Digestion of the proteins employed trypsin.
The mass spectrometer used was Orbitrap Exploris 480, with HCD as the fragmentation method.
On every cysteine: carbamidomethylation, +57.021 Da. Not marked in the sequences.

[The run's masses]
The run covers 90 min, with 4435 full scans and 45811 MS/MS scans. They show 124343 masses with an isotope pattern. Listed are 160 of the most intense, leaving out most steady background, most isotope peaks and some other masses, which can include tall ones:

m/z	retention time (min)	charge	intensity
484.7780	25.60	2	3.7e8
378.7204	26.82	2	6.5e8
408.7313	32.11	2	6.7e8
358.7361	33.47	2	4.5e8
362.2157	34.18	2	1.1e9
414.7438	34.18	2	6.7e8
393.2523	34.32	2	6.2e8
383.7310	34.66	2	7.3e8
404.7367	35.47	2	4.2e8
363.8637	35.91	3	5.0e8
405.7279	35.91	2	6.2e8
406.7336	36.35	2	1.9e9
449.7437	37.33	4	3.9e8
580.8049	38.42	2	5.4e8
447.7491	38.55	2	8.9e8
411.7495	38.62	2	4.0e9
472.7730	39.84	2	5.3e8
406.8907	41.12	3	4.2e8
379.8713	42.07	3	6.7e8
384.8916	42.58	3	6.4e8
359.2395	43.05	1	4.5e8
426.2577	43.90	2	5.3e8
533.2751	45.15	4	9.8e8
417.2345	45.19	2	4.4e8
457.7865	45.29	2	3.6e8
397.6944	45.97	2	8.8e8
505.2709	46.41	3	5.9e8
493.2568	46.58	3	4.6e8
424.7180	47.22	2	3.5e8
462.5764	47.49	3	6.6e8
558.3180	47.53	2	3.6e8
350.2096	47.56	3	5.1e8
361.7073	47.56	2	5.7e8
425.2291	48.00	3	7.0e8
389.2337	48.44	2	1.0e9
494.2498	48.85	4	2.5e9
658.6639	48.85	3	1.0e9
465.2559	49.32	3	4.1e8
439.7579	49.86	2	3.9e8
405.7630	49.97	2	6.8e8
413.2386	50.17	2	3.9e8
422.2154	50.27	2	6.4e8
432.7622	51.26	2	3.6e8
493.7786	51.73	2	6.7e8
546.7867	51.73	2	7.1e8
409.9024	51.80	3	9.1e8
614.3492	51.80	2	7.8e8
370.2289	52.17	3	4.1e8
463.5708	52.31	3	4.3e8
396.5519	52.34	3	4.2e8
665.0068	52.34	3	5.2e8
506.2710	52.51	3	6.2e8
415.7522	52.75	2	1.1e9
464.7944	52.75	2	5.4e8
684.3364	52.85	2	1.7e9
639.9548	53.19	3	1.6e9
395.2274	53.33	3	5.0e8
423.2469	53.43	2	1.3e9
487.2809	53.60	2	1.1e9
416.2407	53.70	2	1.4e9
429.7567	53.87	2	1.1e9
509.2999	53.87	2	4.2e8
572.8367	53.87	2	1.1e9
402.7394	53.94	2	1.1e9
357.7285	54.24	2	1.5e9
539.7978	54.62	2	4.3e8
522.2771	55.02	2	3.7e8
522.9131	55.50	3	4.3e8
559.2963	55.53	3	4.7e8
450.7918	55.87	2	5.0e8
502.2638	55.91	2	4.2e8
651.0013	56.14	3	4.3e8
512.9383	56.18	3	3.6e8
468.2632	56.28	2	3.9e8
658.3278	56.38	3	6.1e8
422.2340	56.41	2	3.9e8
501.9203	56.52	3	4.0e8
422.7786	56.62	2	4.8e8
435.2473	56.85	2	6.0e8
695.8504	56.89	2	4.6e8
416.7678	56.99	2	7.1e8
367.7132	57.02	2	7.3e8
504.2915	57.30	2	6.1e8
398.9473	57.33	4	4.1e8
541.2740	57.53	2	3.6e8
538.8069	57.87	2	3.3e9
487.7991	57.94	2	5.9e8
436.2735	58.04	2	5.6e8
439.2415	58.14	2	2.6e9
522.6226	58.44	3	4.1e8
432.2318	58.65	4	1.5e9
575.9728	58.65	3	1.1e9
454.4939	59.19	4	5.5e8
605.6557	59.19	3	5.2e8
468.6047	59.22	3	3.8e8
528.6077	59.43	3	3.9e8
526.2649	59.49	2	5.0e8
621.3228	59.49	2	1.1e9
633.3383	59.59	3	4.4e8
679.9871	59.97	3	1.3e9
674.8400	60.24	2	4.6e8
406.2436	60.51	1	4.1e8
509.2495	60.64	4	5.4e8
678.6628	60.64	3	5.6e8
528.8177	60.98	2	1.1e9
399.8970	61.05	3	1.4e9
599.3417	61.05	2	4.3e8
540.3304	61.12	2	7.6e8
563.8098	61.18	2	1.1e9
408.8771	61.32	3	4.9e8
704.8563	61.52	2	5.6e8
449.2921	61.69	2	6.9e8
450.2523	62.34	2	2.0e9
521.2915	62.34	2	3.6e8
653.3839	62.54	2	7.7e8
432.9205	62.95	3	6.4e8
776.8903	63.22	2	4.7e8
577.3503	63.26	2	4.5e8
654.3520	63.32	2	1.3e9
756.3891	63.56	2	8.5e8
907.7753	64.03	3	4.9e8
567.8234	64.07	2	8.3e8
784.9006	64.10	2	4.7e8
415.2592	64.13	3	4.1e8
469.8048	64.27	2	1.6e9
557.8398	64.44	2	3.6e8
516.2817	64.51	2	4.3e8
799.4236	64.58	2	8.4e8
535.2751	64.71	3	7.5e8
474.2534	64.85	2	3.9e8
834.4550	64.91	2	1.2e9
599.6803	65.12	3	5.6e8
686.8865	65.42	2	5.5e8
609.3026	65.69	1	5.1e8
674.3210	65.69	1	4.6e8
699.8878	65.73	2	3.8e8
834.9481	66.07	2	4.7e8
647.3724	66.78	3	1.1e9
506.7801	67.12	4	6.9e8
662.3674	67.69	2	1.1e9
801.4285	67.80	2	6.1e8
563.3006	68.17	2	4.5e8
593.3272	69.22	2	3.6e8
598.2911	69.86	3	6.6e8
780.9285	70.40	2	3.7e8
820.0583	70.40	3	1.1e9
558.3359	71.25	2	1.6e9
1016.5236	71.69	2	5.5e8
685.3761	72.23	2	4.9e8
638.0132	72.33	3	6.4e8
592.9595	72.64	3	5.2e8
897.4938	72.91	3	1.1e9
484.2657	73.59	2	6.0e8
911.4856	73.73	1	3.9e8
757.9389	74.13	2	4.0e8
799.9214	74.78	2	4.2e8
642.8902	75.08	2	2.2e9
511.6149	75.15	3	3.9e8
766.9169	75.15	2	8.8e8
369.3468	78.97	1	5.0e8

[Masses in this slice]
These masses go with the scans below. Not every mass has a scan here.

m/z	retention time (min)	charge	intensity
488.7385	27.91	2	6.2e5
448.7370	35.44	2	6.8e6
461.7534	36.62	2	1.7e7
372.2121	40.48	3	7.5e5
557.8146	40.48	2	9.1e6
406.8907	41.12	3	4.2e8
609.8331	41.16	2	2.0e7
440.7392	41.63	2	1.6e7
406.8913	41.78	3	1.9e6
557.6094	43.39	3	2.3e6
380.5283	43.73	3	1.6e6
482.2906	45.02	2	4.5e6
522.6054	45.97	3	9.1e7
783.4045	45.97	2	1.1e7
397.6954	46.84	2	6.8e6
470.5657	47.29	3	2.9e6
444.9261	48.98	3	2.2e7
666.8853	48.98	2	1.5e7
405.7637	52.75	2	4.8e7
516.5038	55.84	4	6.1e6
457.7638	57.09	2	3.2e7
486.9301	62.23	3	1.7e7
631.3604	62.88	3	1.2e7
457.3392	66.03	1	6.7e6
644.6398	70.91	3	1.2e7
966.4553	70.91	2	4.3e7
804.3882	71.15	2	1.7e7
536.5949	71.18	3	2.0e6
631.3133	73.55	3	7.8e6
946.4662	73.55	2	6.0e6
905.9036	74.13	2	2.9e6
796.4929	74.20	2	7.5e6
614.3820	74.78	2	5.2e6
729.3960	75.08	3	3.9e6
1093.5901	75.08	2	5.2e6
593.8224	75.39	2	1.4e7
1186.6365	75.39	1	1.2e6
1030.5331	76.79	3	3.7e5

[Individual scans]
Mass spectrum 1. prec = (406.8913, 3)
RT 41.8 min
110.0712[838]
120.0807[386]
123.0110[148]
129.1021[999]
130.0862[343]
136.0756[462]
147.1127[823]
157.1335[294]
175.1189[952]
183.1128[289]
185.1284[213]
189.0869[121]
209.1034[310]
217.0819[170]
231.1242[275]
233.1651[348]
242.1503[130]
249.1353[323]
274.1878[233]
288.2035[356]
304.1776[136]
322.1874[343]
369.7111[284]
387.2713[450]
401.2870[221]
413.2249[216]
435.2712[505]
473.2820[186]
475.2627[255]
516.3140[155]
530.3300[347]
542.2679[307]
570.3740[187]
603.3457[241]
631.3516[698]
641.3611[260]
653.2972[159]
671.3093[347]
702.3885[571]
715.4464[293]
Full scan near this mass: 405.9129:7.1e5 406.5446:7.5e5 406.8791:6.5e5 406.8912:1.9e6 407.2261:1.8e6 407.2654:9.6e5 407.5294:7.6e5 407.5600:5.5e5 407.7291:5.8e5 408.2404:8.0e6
Explained peaks: 175.1189: y1 +R, 413.2249: y3 +TH, 542.2679: y4 +E, 671.3093: y5 +E, 209.1034: b2 +HA, 322.1874: b3 +L, 435.2712: b4 +I, 653.2972: y5-H2O, 304.1776: b3-H2O, 110.0712: Imm-H
Sequence: HALIIEETHR
Estimated probability: 99%

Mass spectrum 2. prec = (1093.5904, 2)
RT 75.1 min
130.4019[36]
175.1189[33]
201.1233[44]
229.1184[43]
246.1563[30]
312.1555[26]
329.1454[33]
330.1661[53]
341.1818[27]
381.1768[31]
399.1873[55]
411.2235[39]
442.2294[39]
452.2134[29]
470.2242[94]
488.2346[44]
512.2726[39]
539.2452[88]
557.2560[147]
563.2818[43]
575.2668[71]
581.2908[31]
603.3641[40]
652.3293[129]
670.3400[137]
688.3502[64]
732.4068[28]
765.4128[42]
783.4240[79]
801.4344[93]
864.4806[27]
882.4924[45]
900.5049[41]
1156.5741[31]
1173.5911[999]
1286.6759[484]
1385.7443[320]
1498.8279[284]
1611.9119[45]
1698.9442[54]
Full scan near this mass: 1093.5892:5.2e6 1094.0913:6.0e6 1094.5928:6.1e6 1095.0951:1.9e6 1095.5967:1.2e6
Explained peaks: 175.1189: y1 +R, 246.1563: y2 +A, 603.3641: y5 +LMI, 732.4068: y6 +E, 1173.5911: y10, 1286.6759: y11 +I, 1385.7443: y12 +V, 1498.8279: y13 +L, 1611.9119: y14 +I, 1698.9442: y15 +S, 229.1184: b2 +DL, 330.1661: b3 +T, 488.2346: b5 +SA, 575.2668: b6 +S, 688.3502: b7 +I, 801.4344: b8 +L, 900.5049: b9 +V, 1156.5741: y10-NH3, 312.1555: b3-H2O, 399.1873: b4-H2O, 470.2242: b5-H2O, 557.2560: b6-H2O, 670.3400: b7-H2O, 783.4240: b8-H2O, 882.4924: b9-H2O, 201.1233: a2
Sequence: DLTSASILVIPTNEELMIAR
Estimated probability: 99%

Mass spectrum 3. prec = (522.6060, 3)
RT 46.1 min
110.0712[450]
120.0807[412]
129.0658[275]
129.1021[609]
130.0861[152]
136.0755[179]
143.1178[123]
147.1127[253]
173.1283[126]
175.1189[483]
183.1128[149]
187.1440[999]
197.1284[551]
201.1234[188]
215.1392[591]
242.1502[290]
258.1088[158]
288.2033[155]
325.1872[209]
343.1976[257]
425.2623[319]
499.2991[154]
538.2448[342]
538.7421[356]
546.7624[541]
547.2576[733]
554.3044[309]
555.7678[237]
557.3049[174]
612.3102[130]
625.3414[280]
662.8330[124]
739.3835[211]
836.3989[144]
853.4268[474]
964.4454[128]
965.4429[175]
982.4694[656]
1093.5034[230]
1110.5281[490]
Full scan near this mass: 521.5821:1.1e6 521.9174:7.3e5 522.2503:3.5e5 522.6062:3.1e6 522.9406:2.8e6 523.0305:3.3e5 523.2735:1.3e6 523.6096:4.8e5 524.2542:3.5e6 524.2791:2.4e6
Explained peaks: 175.1189: y1 +R, 288.2033: y2 +I, 425.2623: y3 +H, 554.3044: y4 +E, 625.3414: y5 +A, 739.3835: y6 +N, 853.4268: y7 +N, 982.4694: y8 +E, 1110.5281: y9 +Q, 555.7678: y9²⁺, 612.3102: y10²⁺ +I, 662.8330: y11²⁺ +T, 129.0658: b2 +GA, 242.1502: b3 +I, 343.1976: b4 +T, 836.3989: y7-NH3, 965.4429: y8-NH3, 1093.5034: y9-NH3, 546.7624: y9-H2O²⁺, 547.2576: y9-NH3²⁺, 325.1872: b4-H2O, 187.1440: int IT-CO, 197.1284: int IT-H2O, 215.1392: int IT, 258.1088: int QE, 110.0712: Imm-H
Sequence: GAITIQENNAEHIR
Estimated probability: 99%

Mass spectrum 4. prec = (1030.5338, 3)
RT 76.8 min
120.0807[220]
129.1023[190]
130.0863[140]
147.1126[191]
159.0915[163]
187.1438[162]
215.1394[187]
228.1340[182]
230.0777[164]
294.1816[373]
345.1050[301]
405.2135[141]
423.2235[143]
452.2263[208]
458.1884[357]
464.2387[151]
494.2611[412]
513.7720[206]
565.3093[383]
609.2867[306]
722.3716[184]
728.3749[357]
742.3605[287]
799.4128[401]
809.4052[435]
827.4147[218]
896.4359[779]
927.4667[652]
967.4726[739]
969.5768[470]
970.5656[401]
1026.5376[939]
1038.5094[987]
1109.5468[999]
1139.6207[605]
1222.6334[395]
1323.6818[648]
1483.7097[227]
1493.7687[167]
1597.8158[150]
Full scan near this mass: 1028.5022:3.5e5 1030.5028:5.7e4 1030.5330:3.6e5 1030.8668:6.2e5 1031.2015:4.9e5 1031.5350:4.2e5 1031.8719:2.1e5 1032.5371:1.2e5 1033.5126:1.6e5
Explained peaks: 147.1126: y1 +K, 294.1816: y2 +F, 423.2235: y3 +E, 494.2611: y4 +A, 609.2867: y5 +D, 722.3716: y6 +L, 809.4052: y7 +S, 896.4359: y8 +S, 967.4726: y9 +A, 1038.5094: y10 +A, 1109.5468: y11 +A, 1222.6334: y12 +L, 1323.6818: y13 +T, 452.2263: b4, 565.3093: b5 +I, 728.3749: b6 +Y, 799.4128: b7 +A, 927.4667: b8 +Q, 464.2387: b8²⁺, 1026.5376: b9 +V, 513.7720: b9²⁺, 1139.6207: b10 +I, 1483.7097: b13 +NDD, 742.3605: b13²⁺, 827.4147: b15²⁺ +LG, 129.1023: y1-H2O, 130.0863: y1-NH3, 405.2135: y3-H2O, 187.1438: int IT-CO, 215.1394: int IT, 228.1340: int LN, 230.0777: int ND, 345.1050: int NDD, 458.1884: int INDD, 120.0807: Imm-F
Sequence: SLNHIYAQVINDDLGITLAAASSLDAEFK
Estimated probability: 99%

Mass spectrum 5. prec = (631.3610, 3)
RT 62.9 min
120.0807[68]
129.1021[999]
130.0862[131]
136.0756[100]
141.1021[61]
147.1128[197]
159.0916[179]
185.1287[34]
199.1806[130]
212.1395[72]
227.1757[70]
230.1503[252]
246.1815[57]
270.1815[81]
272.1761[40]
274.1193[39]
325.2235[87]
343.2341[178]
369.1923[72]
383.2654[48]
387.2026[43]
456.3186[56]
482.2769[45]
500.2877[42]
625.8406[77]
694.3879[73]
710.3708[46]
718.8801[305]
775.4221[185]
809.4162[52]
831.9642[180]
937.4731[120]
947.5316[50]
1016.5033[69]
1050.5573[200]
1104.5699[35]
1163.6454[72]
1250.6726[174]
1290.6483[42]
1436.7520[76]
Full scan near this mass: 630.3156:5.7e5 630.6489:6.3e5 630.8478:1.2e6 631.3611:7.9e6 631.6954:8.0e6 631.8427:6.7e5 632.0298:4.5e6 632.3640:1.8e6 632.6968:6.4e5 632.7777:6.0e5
Explained peaks: 147.1128: y1 +K, 246.1815: y2 +V, 694.3879: y5 +REY, 809.4162: y6 +D, 937.4731: y7 +Q, 1050.5573: y8 +L, 1163.6454: y9 +I, 1250.6726: y10 +S, 625.8406: y10²⁺, 1436.7520: y11 +W, 718.8801: y11²⁺, 775.4221: y12²⁺ +I, 831.9642: y13²⁺ +L, 230.1503: b2 +TK, 343.2341: b3 +L, 456.3186: b4 +I, 129.1021: y1-H2O, 130.0862: y1-NH3, 710.3708: y11-NH3²⁺, 212.1395: b2-H2O, 325.2235: b3-H2O, 199.1806: int LI-CO, 227.1757: int LI, 274.1193: int WS, 369.1923: int IWS-H2O, 387.2026: int IWS, 500.2877: int LIWS, 136.0756: Imm-Y, 159.0916: Imm-W
Sequence: TKLIWSILQDREYVK
Estimated probability: 99%

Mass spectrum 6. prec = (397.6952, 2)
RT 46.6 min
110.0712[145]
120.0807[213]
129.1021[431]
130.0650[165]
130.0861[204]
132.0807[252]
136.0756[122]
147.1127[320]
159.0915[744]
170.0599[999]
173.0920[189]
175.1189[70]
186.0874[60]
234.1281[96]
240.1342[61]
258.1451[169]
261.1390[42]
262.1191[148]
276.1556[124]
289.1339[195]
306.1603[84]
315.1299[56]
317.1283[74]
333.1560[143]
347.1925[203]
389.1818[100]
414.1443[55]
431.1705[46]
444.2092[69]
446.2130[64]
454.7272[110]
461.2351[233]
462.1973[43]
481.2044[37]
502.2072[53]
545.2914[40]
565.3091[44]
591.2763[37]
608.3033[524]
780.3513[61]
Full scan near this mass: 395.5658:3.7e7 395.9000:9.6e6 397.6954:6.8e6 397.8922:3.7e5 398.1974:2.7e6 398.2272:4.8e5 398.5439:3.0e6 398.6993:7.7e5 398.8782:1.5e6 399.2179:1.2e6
Explained peaks: none
Sequence: none found

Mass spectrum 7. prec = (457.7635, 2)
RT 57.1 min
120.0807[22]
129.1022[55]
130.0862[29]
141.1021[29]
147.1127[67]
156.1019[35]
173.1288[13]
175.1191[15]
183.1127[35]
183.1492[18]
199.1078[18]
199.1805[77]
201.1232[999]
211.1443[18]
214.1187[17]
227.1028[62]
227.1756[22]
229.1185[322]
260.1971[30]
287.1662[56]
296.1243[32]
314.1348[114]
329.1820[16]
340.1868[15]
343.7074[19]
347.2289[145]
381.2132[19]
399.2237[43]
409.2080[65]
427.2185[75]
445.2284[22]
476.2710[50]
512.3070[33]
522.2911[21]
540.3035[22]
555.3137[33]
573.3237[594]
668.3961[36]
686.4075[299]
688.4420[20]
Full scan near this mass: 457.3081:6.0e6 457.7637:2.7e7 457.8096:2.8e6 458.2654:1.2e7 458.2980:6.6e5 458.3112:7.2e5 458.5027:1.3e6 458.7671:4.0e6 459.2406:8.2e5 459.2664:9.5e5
Explained peaks: 147.1127: y1 +K, 260.1971: y2 +L, 347.2289: y3 +S, 476.2710: y4 +E, 573.3237: y5 +P, 287.1662: y5²⁺, 686.4075: y6 +L, 343.7074: y6²⁺, 229.1185: b2 +DI, 129.1022: y1-H2O, 130.0862: y1-NH3, 555.3137: y5-H2O, 668.3961: y6-H2O, 201.1232: a2, 183.1492: int LP-CO, 199.1078: int PE-CO, 199.1805: int IL-CO, 211.1443: int LP, 227.1028: int PE, 227.1756: int IL, 296.1243: int PES-H2O, 314.1348: int PES, 340.1868: int LPE, 427.2185: int LPES
Sequence: DILPESLK
Estimated probability: 99%

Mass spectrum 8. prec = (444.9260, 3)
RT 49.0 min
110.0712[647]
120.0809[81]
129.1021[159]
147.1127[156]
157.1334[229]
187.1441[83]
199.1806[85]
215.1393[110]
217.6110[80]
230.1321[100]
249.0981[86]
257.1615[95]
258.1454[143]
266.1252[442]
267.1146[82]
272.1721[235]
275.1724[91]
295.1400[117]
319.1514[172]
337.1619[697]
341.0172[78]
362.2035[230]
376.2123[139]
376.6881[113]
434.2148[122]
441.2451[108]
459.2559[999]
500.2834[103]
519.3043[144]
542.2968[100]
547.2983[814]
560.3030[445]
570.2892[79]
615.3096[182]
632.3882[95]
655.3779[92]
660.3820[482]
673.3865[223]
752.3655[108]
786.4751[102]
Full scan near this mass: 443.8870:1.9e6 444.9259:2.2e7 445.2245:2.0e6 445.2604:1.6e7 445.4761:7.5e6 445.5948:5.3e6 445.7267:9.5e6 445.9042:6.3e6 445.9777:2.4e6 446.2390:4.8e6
Explained peaks: 147.1127: y1 +K, 275.1724: y2 +Q, 362.2035: y3 +S, 459.2559: y4 +P, 230.1321: y4²⁺, 560.3030: y5 +T, 673.3865: y6 +L, 786.4751: y7 +L, 266.1252: b2 +HQ, 337.1619: b3 +A, 434.2148: b4 +P, 217.6110: b4²⁺, 547.2983: b5 +I, 660.3820: b6 +L, 129.1021: y1-H2O, 257.1615: y2-H2O, 258.1454: y2-NH3, 441.2451: y4-H2O, 542.2968: y5-H2O, 655.3779: y6-H2O, 249.0981: b2-NH3, 319.1514: b3-H2O, 519.3043: a5, 632.3882: a6, 187.1441: int LT-CO, 215.1393: int LT, 110.0712: Imm-H
Sequence: HQAPILLTPSQK
Estimated probability: 99%

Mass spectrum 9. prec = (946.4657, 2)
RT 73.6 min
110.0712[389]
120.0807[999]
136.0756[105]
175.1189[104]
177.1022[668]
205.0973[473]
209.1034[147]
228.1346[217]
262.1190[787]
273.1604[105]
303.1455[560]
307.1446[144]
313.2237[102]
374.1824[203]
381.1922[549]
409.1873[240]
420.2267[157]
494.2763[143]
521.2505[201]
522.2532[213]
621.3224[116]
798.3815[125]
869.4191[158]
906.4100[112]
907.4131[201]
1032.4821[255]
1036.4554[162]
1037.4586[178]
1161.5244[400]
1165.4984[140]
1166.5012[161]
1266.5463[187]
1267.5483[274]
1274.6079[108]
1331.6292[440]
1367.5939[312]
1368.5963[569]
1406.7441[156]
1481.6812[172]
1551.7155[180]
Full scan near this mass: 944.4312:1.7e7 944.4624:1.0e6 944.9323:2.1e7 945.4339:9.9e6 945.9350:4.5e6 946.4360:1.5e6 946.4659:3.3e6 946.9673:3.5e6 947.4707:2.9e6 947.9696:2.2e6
Explained peaks: 175.1189: y1 +R, 798.3815: y6, 869.4191: y7 +A, 1032.4821: y8 +Y, 1161.5244: y9 +E, 1274.6079: y10 +I, 1331.6292: y11 +G, 1551.7155: y13 +GY, 228.1346: b3 +IGG, 136.0756: Imm-Y
Sequence: IGGLGYGIEYAYSIMER
Estimated probability: 99%

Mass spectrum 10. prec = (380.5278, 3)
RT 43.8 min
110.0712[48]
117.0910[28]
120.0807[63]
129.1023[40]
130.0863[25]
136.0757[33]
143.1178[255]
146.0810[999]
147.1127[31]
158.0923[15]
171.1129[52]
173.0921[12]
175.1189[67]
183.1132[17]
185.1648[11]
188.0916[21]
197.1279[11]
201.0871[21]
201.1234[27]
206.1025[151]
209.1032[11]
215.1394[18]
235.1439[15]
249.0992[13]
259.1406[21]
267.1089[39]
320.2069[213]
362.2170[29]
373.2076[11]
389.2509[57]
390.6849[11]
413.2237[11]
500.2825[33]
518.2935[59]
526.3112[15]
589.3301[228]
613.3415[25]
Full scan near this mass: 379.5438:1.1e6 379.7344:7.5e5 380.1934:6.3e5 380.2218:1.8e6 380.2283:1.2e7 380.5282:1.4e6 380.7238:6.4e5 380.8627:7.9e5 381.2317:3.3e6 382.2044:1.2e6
Explained peaks: 175.1189: y1 +R, 158.0923: y1-NH3, 390.6849: y6-H2O²⁺, 201.1234: a2, 110.0712: Imm-H
Sequence: EVIEELHDR
Estimated probability: 60%

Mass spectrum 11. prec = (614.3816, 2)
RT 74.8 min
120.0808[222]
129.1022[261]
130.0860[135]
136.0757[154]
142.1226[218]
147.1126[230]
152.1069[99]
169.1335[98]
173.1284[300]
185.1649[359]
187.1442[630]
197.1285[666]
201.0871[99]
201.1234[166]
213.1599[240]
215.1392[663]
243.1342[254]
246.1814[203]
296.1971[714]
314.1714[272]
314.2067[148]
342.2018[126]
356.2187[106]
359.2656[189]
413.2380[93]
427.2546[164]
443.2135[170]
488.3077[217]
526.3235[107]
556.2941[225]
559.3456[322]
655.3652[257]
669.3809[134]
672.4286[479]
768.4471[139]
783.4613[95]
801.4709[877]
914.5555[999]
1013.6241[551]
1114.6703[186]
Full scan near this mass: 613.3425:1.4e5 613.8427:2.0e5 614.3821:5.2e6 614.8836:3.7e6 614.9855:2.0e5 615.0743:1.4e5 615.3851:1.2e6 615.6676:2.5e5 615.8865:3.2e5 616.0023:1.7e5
Explained peaks: 147.1126: y1 +K, 246.1814: y2 +V, 359.2656: y3 +L, 488.3077: y4 +E, 559.3456: y5 +A, 672.4286: y6 +L, 801.4709: y7 +E, 914.5555: y8 +L, 1013.6241: y9 +V, 1114.6703: y10 +T, 215.1392: b2 +LT, 314.2067: b3 +V, 129.1022: y1-H2O, 130.0860: y1-NH3, 783.4613: y7-H2O, 197.1285: b2-H2O, 296.1971: b3-H2O, 187.1442: a2, 173.1284: int TV-CO, 185.1649: int VL-CO, 201.0871: int AE, 201.1234: int TV, 213.1599: int VL, 243.1342: int LE, 314.1714: int ELA, 342.2018: int VLE, 356.2187: int LEL, 413.2380: int AELV, 427.2546: int LELA, 443.2135: int ELAE
Sequence: LTVLELAELVK
Estimated probability: 99%

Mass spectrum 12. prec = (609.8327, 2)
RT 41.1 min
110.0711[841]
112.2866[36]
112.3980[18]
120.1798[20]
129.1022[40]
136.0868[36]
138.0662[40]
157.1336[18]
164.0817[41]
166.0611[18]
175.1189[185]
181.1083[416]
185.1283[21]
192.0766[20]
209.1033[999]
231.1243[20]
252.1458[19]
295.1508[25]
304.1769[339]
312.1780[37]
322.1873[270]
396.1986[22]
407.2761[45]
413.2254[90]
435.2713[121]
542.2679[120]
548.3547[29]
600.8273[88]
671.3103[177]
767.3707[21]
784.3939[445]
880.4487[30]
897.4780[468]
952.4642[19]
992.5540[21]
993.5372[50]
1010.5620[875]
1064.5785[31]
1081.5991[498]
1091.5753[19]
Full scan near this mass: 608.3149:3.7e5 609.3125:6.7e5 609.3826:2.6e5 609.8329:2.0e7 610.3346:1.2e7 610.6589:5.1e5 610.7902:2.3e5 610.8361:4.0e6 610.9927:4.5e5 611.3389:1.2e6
The same neutral mass as scan 1, in a different charge state. The peaks in common include that scan's b2, b3, b4, y1, y3, y4 and y5.
Explained peaks: 175.1189: y1 +R, 312.1780: y2 +H, 413.2254: y3 +T, 542.2679: y4 +E, 671.3103: y5 +E, 784.3939: y6 +I, 897.4780: y7 +I, 1010.5620: y8 +L, 1081.5991: y9 +A, 209.1033: b2 +HA, 322.1873: b3 +L, 435.2713: b4 +I, 548.3547: b5 +I, 295.1508: y2-NH3, 396.1986: y3-NH3, 767.3707: y6-NH3, 880.4487: y7-NH3, 992.5540: y8-H2O, 993.5372: y8-NH3, 1064.5785: y9-NH3, 304.1769: b3-H2O, 181.1083: a2, 407.2761: a4, 600.8273: precursor-H2O²⁺, 157.1336: int AL-CO, 185.1283: int AL, 110.0711: Imm-H
Sequence: HALIIEETHR
Estimated probability: 99%

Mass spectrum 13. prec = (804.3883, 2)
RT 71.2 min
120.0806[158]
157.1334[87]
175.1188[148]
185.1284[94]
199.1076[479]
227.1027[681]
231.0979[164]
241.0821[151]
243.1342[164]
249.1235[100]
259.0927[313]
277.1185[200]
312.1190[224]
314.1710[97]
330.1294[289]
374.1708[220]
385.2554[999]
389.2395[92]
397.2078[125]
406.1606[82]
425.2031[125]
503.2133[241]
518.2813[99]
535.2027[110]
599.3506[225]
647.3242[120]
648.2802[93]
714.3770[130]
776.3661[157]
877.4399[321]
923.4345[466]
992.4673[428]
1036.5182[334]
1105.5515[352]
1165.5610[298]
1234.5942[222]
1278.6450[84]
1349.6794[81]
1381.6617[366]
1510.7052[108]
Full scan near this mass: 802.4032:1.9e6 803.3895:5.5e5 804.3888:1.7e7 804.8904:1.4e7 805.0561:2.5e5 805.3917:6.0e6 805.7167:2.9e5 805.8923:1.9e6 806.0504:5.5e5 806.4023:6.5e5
Explained peaks: 389.2395: y3 +IEK, 518.2813: y4 +E, 647.3242: y5 +E, 776.3661: y6 +E, 923.4345: y7 +F, 1036.5182: y8 +I, 1165.5610: y9 +E, 1278.6450: y10 +L, 1349.6794: y11 +A, 259.0927: b2 +EE, 330.1294: b3 +A, 241.0821: b2-H2O, 312.1190: b3-H2O, 425.2031: b4-H2O, 231.0979: a2, 314.1710: int EAL, 406.1606: int FEE, 535.2027: int FEEE, 120.0806: Imm-F
Sequence: EEALEIFEEEIEK
Estimated probability: 99%

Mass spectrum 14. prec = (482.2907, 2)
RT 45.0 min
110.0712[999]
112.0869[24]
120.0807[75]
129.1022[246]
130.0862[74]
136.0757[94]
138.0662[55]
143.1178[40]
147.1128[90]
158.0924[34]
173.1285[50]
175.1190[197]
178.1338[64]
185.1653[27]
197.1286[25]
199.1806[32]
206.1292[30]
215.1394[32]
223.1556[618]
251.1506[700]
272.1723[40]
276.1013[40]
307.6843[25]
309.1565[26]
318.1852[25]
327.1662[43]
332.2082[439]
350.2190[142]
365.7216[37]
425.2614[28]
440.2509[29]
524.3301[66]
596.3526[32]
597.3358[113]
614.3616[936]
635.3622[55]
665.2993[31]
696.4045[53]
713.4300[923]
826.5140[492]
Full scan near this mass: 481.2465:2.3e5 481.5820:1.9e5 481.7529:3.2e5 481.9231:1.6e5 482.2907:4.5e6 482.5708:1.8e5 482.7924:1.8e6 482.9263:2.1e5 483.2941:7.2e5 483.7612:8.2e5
Explained peaks: 175.1190: y1 +R, 614.3616: y5, 307.6843: y5²⁺, 713.4300: y6 +V, 826.5140: y7 +L, 251.1506: b2 +HL, 350.2190: b3 +V, 158.0924: y1-NH3, 596.3526: y5-H2O, 597.3358: y5-NH3, 696.4045: y6-NH3, 332.2082: b3-H2O, 223.1556: a2, 197.1286: int VP, 309.1565: int PTQ-H2O, 327.1662: int PTQ, 440.2509: int PTQL, 110.0712: Imm-H, 112.0869: Imm-R-NH3
Sequence: HLVPTQLR
Estimated probability: 98%

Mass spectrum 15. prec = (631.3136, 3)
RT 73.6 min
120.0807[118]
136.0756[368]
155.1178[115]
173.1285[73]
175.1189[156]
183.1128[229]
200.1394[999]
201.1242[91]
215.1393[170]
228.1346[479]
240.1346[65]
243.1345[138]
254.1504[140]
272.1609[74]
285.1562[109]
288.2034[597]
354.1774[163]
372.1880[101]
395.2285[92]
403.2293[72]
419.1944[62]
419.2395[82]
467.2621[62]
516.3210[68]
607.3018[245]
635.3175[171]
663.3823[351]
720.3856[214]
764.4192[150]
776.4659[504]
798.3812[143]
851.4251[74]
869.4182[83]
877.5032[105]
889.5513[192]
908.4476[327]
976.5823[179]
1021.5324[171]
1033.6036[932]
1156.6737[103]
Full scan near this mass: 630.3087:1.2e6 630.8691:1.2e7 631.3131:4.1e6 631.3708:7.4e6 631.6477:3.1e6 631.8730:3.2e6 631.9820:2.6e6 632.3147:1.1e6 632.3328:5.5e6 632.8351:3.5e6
The same neutral mass as scan 9, at another charge and at about the same time. Shared peaks include scan 9's b3, y1, y6 and y7.
Explained peaks: 175.1189: y1 +R, 635.3175: y5, 798.3812: y6 +Y, 869.4182: y7 +A, 228.1346: b3 +IGG, 200.1394: a3, 285.1562: int GGLG, 136.0756: Imm-Y
Sequence: IGGLGYGIEYAYSIMER
Estimated probability: 90%

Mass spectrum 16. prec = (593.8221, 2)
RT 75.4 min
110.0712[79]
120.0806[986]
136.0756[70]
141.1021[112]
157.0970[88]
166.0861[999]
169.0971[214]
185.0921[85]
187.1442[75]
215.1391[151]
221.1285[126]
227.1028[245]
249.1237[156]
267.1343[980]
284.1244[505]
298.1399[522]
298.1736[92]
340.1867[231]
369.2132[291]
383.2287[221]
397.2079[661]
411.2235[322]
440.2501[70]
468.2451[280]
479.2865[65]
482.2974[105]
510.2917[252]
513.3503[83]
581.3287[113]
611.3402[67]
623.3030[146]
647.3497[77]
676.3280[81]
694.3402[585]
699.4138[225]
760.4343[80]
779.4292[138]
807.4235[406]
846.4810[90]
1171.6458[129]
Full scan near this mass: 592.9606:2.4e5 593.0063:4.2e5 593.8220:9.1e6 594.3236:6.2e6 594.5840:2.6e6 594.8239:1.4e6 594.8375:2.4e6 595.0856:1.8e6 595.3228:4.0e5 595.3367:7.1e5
Explained peaks: 166.0861: y1 +F, 267.1343: y2 +T, 169.0971: b2 +AP, 298.1399: b3 +E, 411.2235: b4 +I, 694.3402: b7 +PAD, 807.4235: b8 +I, 249.1237: y2-H2O, 676.3280: b7-H2O, 141.1021: a2, 383.2287: a4, 779.4292: a8, 187.1442: int IT-CO, 215.1391: int IT, 227.1028: int PE, 284.1244: int PAD, 340.1867: int PEI, 397.2079: int IPAD, 510.2917: int PADII, 611.3402: int PADIIT, 623.3030: int PEIPAD, 120.0806: Imm-F
Sequence: APEIPADIITF
Estimated probability: 99%

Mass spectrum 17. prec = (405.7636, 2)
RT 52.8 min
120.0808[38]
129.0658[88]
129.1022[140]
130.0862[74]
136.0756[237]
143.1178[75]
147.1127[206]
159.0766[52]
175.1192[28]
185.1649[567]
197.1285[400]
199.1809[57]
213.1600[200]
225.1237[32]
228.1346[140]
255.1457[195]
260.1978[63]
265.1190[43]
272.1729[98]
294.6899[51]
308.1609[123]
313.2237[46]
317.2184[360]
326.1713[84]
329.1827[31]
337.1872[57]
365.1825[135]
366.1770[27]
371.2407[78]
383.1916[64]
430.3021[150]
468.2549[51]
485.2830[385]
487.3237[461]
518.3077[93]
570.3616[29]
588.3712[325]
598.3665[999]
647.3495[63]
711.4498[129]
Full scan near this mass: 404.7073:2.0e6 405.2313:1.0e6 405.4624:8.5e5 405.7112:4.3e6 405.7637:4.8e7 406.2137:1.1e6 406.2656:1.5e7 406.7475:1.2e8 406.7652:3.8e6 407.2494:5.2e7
Explained peaks: 175.1192: y1 +R, 272.1729: y2 +P, 371.2407: y3 +V, 485.2830: y4 +N, 598.3665: y5 +I, 711.4498: y6 +I, 213.1600: b2 +VI, 255.1457: y2-NH3, 468.2549: y4-NH3, 185.1649: a2, 197.1285: int VP, 228.1346: int IN
Sequence: VIINVPR
Estimated probability: 95%

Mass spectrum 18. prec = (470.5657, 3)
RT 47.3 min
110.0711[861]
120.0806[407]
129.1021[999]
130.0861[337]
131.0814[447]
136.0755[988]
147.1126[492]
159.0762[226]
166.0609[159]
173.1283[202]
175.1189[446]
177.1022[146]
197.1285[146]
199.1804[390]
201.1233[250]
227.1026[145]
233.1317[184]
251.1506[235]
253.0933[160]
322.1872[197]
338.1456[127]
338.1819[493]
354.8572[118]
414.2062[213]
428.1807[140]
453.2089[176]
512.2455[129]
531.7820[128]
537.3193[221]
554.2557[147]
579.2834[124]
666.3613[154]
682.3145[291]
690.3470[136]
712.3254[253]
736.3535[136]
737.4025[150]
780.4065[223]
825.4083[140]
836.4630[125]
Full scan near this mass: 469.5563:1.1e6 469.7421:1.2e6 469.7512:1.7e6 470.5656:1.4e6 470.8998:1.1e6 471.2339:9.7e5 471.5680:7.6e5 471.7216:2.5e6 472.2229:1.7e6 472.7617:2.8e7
Explained peaks: 175.1189: y1 +R, 453.2089: y3 +DY, 554.2557: y4 +T, 251.1506: b2 +IH, 338.1819: b3 +S, 110.0711: Imm-H, 136.0755: Imm-Y
Sequence: IHSAIGNYTDYR
Estimated probability: 80%

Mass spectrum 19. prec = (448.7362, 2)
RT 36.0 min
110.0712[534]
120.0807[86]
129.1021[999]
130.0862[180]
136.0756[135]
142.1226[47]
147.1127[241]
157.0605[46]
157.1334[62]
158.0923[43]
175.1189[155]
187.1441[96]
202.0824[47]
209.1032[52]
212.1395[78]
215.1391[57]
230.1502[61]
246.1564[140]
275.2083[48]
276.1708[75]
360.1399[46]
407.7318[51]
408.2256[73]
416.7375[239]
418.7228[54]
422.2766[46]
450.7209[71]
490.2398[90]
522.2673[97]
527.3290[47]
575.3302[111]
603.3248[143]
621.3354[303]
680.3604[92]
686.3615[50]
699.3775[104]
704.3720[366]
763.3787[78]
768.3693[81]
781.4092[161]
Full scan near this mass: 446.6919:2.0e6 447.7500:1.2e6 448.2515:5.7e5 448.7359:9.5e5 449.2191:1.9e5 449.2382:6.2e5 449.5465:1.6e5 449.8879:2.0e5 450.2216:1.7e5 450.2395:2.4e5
Explained peaks: 175.1189: y1 +R, 246.1564: y2 +A, 621.3354: y5 +VFE, 768.3693: y6 +M[Oxidation], 158.0923: y1-NH3, 603.3248: y5-H2O, 704.3720: y6-CH4SO, 212.1395: b2-CH4SO, 416.7375: precursor-CH4SO²⁺, 120.0807: Imm-F
Sequence: KM[Oxidation]VFEAR
Estimated probability: 99%

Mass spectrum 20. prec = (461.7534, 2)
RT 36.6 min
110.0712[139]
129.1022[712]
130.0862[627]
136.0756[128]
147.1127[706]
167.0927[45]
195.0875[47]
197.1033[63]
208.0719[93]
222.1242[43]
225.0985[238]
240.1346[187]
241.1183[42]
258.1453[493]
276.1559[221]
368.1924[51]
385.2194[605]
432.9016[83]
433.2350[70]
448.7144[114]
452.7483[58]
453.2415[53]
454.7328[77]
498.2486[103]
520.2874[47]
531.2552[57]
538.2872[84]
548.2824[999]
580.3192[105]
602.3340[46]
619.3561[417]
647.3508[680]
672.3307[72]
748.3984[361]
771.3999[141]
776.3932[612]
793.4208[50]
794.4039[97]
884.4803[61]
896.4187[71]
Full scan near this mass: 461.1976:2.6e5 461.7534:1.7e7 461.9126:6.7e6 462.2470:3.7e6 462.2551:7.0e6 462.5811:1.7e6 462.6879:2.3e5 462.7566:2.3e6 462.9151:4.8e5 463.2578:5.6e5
Explained peaks: 147.1127: y1 +K, 276.1559: y2 +E, 538.2872: y4 +YV, 385.2194: b3 +RID, 548.2824: b4 +Y, 647.3508: b5 +V, 776.3932: b6 +E, 129.1022: y1-H2O, 130.0862: y1-NH3, 258.1453: y2-H2O, 368.1924: b3-NH3, 531.2552: b4-NH3, 520.2874: a4, 619.3561: a5, 748.3984: a6, 452.7483: precursor-H2O²⁺, 453.2415: precursor-NH3²⁺, 136.0756: Imm-Y
Sequence: RIDYVEK
Estimated probability: 98%

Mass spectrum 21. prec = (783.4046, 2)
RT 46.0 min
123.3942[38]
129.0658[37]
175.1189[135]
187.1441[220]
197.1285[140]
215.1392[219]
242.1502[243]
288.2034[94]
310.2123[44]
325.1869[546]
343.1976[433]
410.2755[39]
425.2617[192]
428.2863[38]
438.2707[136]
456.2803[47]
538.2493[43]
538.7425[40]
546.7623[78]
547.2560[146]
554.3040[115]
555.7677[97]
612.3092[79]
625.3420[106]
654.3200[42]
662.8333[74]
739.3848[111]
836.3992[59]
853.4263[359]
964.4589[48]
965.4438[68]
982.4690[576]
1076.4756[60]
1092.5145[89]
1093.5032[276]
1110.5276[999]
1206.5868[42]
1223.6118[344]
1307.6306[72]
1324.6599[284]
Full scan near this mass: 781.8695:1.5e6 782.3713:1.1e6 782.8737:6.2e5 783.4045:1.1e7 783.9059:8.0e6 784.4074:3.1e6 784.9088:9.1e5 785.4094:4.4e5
The same neutral mass as scan 3, in a different charge state and at about the same time. Recurring here: that scan's y5, y6, y7, y8, y9, y9²⁺, y10²⁺ and y11²⁺.
Explained peaks: 175.1189: y1 +R, 288.2034: y2 +I, 425.2617: y3 +H, 554.3040: y4 +E, 625.3420: y5 +A, 739.3848: y6 +N, 853.4263: y7 +N, 982.4690: y8 +E, 1110.5276: y9 +Q, 555.7677: y9²⁺, 1223.6118: y10 +I, 612.3092: y10²⁺, 1324.6599: y11 +T, 662.8333: y11²⁺, 129.0658: b2 +GA, 242.1502: b3 +I, 343.1976: b4 +T, 456.2803: b5 +I, 836.3992: y7-NH3, 964.4589: y8-H2O, 965.4438: y8-NH3, 1092.5145: y9-H2O, 1093.5032: y9-NH3, 546.7623: y9-H2O²⁺, 547.2560: y9-NH3²⁺, 1206.5868: y10-NH3, 1307.6306: y11-NH3, 654.3200: y11-NH3²⁺, 325.1869: b4-H2O, 438.2707: b5-H2O, 428.2863: a5, 187.1441: int IT-CO, 197.1285: int IT-H2O, 215.1392: int IT
Sequence: GAITIQENNAEHIR
Estimated probability: 99%

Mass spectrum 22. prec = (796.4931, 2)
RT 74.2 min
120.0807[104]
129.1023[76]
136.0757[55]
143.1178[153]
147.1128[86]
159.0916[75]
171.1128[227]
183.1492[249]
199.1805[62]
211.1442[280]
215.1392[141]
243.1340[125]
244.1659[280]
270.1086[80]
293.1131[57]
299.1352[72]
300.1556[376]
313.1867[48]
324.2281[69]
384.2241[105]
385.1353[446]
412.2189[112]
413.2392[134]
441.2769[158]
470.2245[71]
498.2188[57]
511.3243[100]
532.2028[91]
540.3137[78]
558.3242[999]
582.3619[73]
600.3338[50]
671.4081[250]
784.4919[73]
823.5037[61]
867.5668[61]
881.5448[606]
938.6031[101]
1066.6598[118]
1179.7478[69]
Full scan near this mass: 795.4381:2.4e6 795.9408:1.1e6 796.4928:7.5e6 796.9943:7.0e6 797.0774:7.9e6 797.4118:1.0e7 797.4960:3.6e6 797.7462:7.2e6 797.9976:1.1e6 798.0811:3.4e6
Explained peaks: 147.1128: y1 +K, 244.1659: y2 +P, 867.5668: y8, 938.6031: y9 +A, 1066.6598: y10 +Q, 1179.7478: y11 +L, 171.1128: b2 +AV, 300.1556: b3 +E, 413.2392: b4 +I, 129.1023: y1-H2O, 143.1178: a2, 313.1867: int LQA
Sequence: AVEILQAIQVVAIPK
Estimated probability: 99%
Likely co-fragmented peptide: ELLSEYEFPGDDIPIIPGSGLK (3+, m/z 797.08): 243.1340: b2, 558.3242: y6, 671.4081: y7, 784.4919: y8, 881.5448: y9

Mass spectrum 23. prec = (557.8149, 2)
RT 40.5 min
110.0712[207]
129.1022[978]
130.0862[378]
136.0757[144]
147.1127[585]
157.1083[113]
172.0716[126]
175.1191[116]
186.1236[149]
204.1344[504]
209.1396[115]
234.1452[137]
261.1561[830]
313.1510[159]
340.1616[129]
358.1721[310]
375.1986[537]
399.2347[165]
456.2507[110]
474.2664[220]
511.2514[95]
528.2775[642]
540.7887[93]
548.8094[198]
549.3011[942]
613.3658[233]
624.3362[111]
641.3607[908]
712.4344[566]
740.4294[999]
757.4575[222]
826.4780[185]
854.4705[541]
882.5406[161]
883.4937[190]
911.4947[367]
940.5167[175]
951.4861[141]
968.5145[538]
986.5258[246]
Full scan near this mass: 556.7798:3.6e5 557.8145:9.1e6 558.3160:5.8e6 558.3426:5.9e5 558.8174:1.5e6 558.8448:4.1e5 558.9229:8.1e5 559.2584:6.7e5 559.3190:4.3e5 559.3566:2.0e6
Explained peaks: 147.1127: y1 +K, 204.1344: y2 +G, 261.1561: y3 +G, 375.1986: y4 +N, 474.2664: y5 +V, 399.2347: b3 +RIE, 528.2775: b4 +E, 641.3607: b5 +I, 740.4294: b6 +V, 854.4705: b7 +N, 911.4947: b8 +G, 456.2507: b8²⁺, 968.5145: b9 +G, 129.1022: y1-H2O, 130.0862: y1-NH3, 186.1236: y2-H2O, 358.1721: y4-NH3, 940.5167: y9-H2O, 511.2514: b4-NH3, 624.3362: b5-NH3, 951.4861: b9-NH3, 613.3658: a5, 712.4344: a6, 826.4780: a7, 883.4937: a8, 548.8094: precursor-H2O²⁺, 549.3011: precursor-NH3²⁺, 172.0716: int NG
Sequence: RIEEIVNGGK
Estimated probability: 99%

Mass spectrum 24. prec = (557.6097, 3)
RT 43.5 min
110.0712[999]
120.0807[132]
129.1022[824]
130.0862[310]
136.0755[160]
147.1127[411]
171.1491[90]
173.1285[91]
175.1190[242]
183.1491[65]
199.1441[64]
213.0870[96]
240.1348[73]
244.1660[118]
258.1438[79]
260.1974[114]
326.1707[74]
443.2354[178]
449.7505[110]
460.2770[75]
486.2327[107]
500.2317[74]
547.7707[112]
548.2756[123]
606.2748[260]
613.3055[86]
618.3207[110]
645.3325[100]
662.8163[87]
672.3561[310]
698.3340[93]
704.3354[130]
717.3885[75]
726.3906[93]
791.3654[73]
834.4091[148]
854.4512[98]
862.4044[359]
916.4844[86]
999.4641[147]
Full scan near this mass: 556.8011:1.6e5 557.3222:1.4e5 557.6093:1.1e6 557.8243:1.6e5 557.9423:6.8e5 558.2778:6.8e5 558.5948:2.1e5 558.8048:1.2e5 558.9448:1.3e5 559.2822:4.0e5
Explained peaks: 147.1127: y1 +K, 460.2770: y4 +IAE, 672.3561: y6 +PD, 704.3354: b6, 791.3654: b7 +S, 862.4044: b8 +A, 999.4641: b9 +H, 500.2317: b9²⁺, 606.2748: b11²⁺ +PD, 662.8163: b12²⁺ +I, 698.3340: b13²⁺ +A, 129.1022: y1-H2O, 130.0862: y1-NH3, 258.1438: y2-H2O, 834.4091: a8, 213.0870: int PD, 326.1707: int PDI, 110.0712: Imm-H, 120.0807: Imm-F
Sequence: RPSFTDSAHPDIAEK
Estimated probability: 99%

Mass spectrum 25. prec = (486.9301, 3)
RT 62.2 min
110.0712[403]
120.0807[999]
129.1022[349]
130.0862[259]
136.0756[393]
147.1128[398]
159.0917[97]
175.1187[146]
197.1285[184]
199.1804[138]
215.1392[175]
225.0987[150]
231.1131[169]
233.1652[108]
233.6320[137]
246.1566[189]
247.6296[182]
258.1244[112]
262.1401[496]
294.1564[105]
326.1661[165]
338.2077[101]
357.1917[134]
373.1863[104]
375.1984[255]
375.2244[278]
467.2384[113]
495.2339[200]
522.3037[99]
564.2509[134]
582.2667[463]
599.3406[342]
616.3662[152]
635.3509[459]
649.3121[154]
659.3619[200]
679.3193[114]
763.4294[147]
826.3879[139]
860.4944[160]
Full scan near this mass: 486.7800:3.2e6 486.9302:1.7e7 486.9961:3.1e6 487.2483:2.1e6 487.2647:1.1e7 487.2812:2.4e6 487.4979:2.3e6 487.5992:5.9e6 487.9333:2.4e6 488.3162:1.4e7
Explained peaks: 147.1128: y1 +K, 262.1401: y2 +D, 375.2244: y3 +L, 616.3662: y5 +QL, 763.4294: y6 +F, 860.4944: y7 +P, 375.1984: b3 +QFV, 129.1022: y1-H2O, 130.0862: y1-NH3, 599.3406: y5-NH3, 258.1244: b2-H2O, 357.1917: b3-H2O, 495.2339: b4-NH3, 247.6296: b4-H2O²⁺, 582.2667: b5-NH3, 679.3193: b6-NH3, 826.3879: b7-NH3, 225.0987: int HS, 373.1863: int PFQ, 110.0712: Imm-H, 120.0807: Imm-F
Sequence: QFVHSPFQLLDK
Estimated probability: 99%

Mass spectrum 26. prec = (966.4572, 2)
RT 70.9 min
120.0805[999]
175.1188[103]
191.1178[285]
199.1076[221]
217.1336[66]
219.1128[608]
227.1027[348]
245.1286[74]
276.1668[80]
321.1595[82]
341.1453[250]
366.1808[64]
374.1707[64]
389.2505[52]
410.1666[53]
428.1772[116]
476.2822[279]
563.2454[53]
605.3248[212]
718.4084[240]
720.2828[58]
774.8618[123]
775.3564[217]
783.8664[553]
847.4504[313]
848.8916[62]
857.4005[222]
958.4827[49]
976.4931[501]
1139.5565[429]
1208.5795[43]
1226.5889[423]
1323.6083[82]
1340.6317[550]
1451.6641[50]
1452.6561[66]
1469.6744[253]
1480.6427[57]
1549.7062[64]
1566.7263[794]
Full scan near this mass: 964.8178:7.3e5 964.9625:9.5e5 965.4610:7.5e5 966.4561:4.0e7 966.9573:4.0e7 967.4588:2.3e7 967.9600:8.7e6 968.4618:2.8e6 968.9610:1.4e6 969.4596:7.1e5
Explained peaks: 175.1188: y1 +R, 276.1668: y2 +T, 389.2505: y3 +L, 476.2822: y4 +S, 605.3248: y5 +E, 718.4084: y6 +L, 847.4504: y7 +E, 976.4931: y8 +E, 1139.5565: y9 +Y, 1226.5889: y10 +S, 1340.6317: y11 +N, 1469.6744: y12 +E, 1566.7263: y13 +P, 783.8664: y13²⁺, 857.4005: y14²⁺ +F, 219.1128: b2 +FA, 366.1808: b3 +F, 958.4827: y8-H2O, 1208.5795: y10-H2O, 1323.6083: y11-NH3, 1451.6641: y12-H2O, 1452.6561: y12-NH3, 1549.7062: y13-NH3, 774.8618: y13-H2O²⁺, 848.8916: y14-NH3²⁺, 191.1178: a2, 199.1076: int PE-CO, 217.1336: int FP-CO, 227.1027: int PE, 245.1286: int FP, 341.1453: int PEN, 374.1707: int FPE, 428.1772: int PENS, 720.2828: int PENSYE, 120.0805: Imm-F, 775.3564: y13-H2O²⁺ iso1
Sequence: FAFPENSYEELESLTR
Estimated probability: 99%

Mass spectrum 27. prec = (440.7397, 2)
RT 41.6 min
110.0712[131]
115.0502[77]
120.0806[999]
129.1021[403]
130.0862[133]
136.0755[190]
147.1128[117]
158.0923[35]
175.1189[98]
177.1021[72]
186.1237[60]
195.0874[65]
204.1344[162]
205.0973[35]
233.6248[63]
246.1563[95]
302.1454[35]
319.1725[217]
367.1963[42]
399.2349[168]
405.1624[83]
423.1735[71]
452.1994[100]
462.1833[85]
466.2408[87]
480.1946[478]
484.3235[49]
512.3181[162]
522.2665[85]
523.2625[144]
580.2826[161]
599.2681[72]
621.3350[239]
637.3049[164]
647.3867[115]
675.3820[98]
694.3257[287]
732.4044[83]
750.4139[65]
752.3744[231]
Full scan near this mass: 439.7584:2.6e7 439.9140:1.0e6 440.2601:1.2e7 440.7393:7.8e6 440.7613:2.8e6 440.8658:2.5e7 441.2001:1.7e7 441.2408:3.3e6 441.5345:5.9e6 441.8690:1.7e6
Relative to scan 19, the neutral mass is about 15.99 Da lighter. Shared peaks include that scan's y1, y2 and y5. Moved by the same mass: scan 19's y6 to 752.3744.
Explained peaks: 175.1189: y1 +R, 246.1563: y2 +A, 522.2665: y4 +FE, 621.3350: y5 +V, 752.3744: y6 +M, 158.0923: y1-NH3, 120.0806: Imm-F
Sequence: KMVFEAR
Estimated probability: 99%
Likely co-fragmented peptide: HGGGGGGFGGGGFGSR (3+, m/z 440.87): 195.0874: b2, 319.1725: y3, 423.1735: b6, 466.2408: y4, 480.1946: b7, 523.2625: y5, 580.2826: y6, 637.3049: y7, 694.3257: y8

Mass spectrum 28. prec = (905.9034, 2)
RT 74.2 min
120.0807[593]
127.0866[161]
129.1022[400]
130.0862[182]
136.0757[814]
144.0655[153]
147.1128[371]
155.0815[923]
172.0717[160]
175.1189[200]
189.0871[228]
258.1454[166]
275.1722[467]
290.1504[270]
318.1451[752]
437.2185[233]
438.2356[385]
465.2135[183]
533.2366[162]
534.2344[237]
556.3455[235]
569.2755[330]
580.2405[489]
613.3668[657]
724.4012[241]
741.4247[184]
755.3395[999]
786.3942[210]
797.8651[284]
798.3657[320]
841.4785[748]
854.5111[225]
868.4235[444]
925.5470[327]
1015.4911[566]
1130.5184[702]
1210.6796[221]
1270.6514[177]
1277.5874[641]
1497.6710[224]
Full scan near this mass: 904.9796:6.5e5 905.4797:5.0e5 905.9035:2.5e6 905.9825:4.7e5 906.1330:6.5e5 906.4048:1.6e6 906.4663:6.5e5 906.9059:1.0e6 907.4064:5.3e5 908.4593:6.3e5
Explained peaks: 147.1128: y1 +K, 275.1722: y3 +GA, 438.2356: y4 +Y, 569.2755: y5 +M, 755.3395: y7 +GE, 868.4235: y8 +I, 1015.4911: y9 +F, 1130.5184: y10 +D, 1277.5874: y11 +F, 1497.6710: y13 +GY, 797.8651: y14²⁺ +P, 129.1022: y1-H2O, 130.0862: y1-NH3, 258.1454: y3-NH3, 189.0871: a2, 127.0866: int PG-CO, 155.0815: int PG, 318.1451: int PGY, 465.2135: int PGYF, 580.2405: int PGYFD, 120.0807: Imm-F, 136.0757: Imm-Y, 798.3657: y14²⁺ iso1
Sequence: DTPGYFDFIGEMYGAK
Estimated probability: 99%

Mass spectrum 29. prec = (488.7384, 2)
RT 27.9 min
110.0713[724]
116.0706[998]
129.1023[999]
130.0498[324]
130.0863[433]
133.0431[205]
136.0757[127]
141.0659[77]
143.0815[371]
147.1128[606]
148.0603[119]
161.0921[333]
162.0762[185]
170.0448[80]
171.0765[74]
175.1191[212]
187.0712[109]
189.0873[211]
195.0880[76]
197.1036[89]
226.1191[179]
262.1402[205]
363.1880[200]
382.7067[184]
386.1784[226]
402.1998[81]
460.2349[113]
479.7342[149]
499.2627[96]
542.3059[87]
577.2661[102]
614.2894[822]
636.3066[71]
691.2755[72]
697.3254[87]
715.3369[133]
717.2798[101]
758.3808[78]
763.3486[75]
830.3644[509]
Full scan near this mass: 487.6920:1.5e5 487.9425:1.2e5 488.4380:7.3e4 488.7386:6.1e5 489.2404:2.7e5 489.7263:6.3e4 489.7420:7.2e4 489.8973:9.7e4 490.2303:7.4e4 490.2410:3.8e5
Explained peaks: 147.1128: y1 +K, 262.1402: y2 +D, 363.1880: y3 +T, 763.3486: y7, 386.1784: b4, 499.2627: b5 +L, 614.2894: b6 +D, 715.3369: b7 +T, 830.3644: b8 +D, 129.1023: y1-H2O, 130.0863: y1-NH3, 197.1036: b2-NH3, 697.3254: b7-H2O, 479.7342: precursor-H2O²⁺
Sequence: GRGDLDTDK
Estimated probability: 99%

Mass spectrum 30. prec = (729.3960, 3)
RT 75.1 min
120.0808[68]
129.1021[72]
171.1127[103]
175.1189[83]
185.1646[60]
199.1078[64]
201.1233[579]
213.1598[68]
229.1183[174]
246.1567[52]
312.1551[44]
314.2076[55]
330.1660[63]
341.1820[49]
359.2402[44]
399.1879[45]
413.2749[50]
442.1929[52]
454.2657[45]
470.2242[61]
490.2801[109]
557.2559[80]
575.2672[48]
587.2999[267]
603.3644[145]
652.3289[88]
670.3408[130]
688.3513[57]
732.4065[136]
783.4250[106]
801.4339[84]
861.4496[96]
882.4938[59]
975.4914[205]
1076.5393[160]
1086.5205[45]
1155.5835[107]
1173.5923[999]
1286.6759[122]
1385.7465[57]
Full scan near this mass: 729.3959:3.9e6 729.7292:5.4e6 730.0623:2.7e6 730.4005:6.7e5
Same neutral mass as scan 2, at another charge and at about the same time. The peaks in common include scan 2's b8, y1, y2, y5, y6, y10, y11 and y12.
Explained peaks: 175.1189: y1 +R, 246.1567: y2 +A, 359.2402: y3 +I, 490.2801: y4 +M, 603.3644: y5 +L, 732.4065: y6 +E, 861.4496: y7 +E, 975.4914: y8 +N, 1076.5393: y9 +T, 1173.5923: y10 +P, 587.2999: y10²⁺, 1286.6759: y11 +I, 1385.7465: y12 +V, 229.1183: b2 +DL, 330.1660: b3 +T, 575.2672: b6 +SAS, 688.3513: b7 +I, 801.4339: b8 +L, 1155.5835: y10-H2O, 312.1551: b3-H2O, 399.1879: b4-H2O, 470.2242: b5-H2O, 557.2559: b6-H2O, 670.3408: b7-H2O, 783.4250: b8-H2O, 882.4938: b9-H2O, 201.1233: a2, 171.1127: int PT-CO, 185.1646: int LV-CO, 199.1078: int PT, 213.1598: int LV, 314.2076: int SIL, 413.2749: int SILV, 442.1929: int PTNE
Sequence: DLTSASILVIPTNEELMIAR
Estimated probability: 99%

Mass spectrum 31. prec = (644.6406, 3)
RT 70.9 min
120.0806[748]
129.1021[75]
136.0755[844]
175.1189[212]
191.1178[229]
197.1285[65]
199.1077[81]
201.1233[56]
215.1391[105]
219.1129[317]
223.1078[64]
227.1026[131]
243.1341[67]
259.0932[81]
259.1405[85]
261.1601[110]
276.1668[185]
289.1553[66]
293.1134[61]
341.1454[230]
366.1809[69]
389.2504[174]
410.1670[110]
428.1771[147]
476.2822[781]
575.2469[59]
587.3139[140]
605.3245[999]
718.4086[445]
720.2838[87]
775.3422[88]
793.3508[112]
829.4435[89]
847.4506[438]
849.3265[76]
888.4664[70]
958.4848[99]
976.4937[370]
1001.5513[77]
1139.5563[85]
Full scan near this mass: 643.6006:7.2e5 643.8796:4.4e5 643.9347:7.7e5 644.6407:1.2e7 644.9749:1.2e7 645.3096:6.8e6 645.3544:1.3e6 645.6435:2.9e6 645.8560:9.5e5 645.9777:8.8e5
The same neutral mass as scan 26, in a different charge state and at about the same time. Recurring here: scan 26's y2, y3, y4, y5, y6, y7, y8 and y9.
Explained peaks: 175.1189: y1 +R, 276.1668: y2 +T, 389.2504: y3 +L, 476.2822: y4 +S, 605.3245: y5 +E, 718.4086: y6 +L, 847.4506: y7 +E, 976.4937: y8 +E, 1139.5563: y9 +Y, 219.1129: b2 +FA, 366.1809: b3 +F, 793.3508: b7, 259.1405: y2-NH3, 587.3139: y5-H2O, 829.4435: y7-H2O, 958.4848: y8-H2O, 775.3422: b7-H2O, 191.1178: a2, 197.1285: int LT-H2O, 199.1077: int PE-CO, 201.1233: int SL, 215.1391: int LT, 227.1026: int PE, 243.1341: int EL, 259.0932: int EE, 293.1134: int YE, 341.1454: int PEN, 428.1771: int PENS, 720.2838: int PENSYE, 120.0806: Imm-F, 136.0755: Imm-Y
Sequence: FAFPENSYEELESLTR
Estimated probability: 99%

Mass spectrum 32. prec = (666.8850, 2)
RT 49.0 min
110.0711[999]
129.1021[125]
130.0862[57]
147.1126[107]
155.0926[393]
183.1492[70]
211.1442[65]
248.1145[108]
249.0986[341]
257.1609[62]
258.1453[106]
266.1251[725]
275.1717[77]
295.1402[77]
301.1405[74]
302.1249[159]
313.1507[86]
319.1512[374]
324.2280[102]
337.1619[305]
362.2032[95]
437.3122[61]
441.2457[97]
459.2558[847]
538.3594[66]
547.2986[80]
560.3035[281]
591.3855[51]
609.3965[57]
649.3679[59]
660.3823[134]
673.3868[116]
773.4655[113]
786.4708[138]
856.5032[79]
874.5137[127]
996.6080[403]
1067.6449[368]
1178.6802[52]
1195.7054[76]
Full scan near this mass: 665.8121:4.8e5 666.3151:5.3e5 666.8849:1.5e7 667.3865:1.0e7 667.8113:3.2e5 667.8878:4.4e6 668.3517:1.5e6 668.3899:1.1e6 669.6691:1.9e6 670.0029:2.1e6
Same neutral mass as scan 8, at another charge and at about the same time. The peaks in common include scan 8's b6, y1, y2, y3, y4, y5, y6 and y7.
Explained peaks: 147.1126: y1 +K, 275.1717: y2 +Q, 362.2032: y3 +S, 459.2558: y4 +P, 560.3035: y5 +T, 673.3868: y6 +L, 786.4708: y7 +L, 996.6080: y9 +PI, 1067.6449: y10 +A, 1195.7054: y11 +Q, 266.1251: b2 +HQ, 337.1619: b3 +A, 547.2986: b5 +PI, 660.3823: b6 +L, 773.4655: b7 +L, 874.5137: b8 +T, 129.1021: y1-H2O, 130.0862: y1-NH3, 257.1609: y2-H2O, 258.1453: y2-NH3, 441.2457: y4-H2O, 1178.6802: y11-NH3, 248.1145: b2-H2O, 249.0986: b2-NH3, 319.1512: b3-H2O, 856.5032: b8-H2O, 183.1492: int PI-CO, 211.1442: int PI, 295.1402: int PSQ-H2O, 313.1507: int PSQ, 324.2280: int PIL, 437.3122: int PILL, 538.3594: int PILLT, 110.0711: Imm-H
Sequence: HQAPILLTPSQK
Estimated probability: 99%

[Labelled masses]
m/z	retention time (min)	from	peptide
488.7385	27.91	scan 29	GRGDLDTDK
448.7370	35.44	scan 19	KM[Oxidation]VFEAR
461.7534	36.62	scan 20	RIDYVEK
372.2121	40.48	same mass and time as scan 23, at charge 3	RIEEIVNGGK
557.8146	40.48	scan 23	RIEEIVNGGK
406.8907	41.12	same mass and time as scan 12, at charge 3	HALIIEETHR
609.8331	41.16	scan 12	HALIIEETHR
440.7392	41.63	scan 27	KMVFEAR
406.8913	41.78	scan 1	HALIIEETHR
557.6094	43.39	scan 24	RPSFTDSAHPDIAEK
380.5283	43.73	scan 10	EVIEELHDR (uncertain)
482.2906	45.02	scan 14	HLVPTQLR
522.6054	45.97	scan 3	GAITIQENNAEHIR
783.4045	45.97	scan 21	GAITIQENNAEHIR
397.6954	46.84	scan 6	unlabelled
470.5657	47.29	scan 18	IHSAIGNYTDYR (uncertain)
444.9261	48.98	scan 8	HQAPILLTPSQK
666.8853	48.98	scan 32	HQAPILLTPSQK
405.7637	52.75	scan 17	VIINVPR
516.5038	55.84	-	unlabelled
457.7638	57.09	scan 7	DILPESLK
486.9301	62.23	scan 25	QFVHSPFQLLDK
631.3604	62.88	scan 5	TKLIWSILQDREYVK
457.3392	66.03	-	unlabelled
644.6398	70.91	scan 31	FAFPENSYEELESLTR
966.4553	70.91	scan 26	FAFPENSYEELESLTR
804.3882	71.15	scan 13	EEALEIFEEEIEK
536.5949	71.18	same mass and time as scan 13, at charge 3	EEALEIFEEEIEK
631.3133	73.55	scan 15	IGGLGYGIEYAYSIMER
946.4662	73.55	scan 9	IGGLGYGIEYAYSIMER
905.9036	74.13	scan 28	DTPGYFDFIGEMYGAK
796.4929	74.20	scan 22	AVEILQAIQVVAIPK
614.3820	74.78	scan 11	LTVLELAELVK
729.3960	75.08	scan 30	DLTSASILVIPTNEELMIAR
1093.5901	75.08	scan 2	DLTSASILVIPTNEELMIAR
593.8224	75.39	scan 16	APEIPADIITF
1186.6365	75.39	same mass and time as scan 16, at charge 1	APEIPADIITF
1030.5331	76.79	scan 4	SLNHIYAQVINDDLGITLAAASSLDAEFK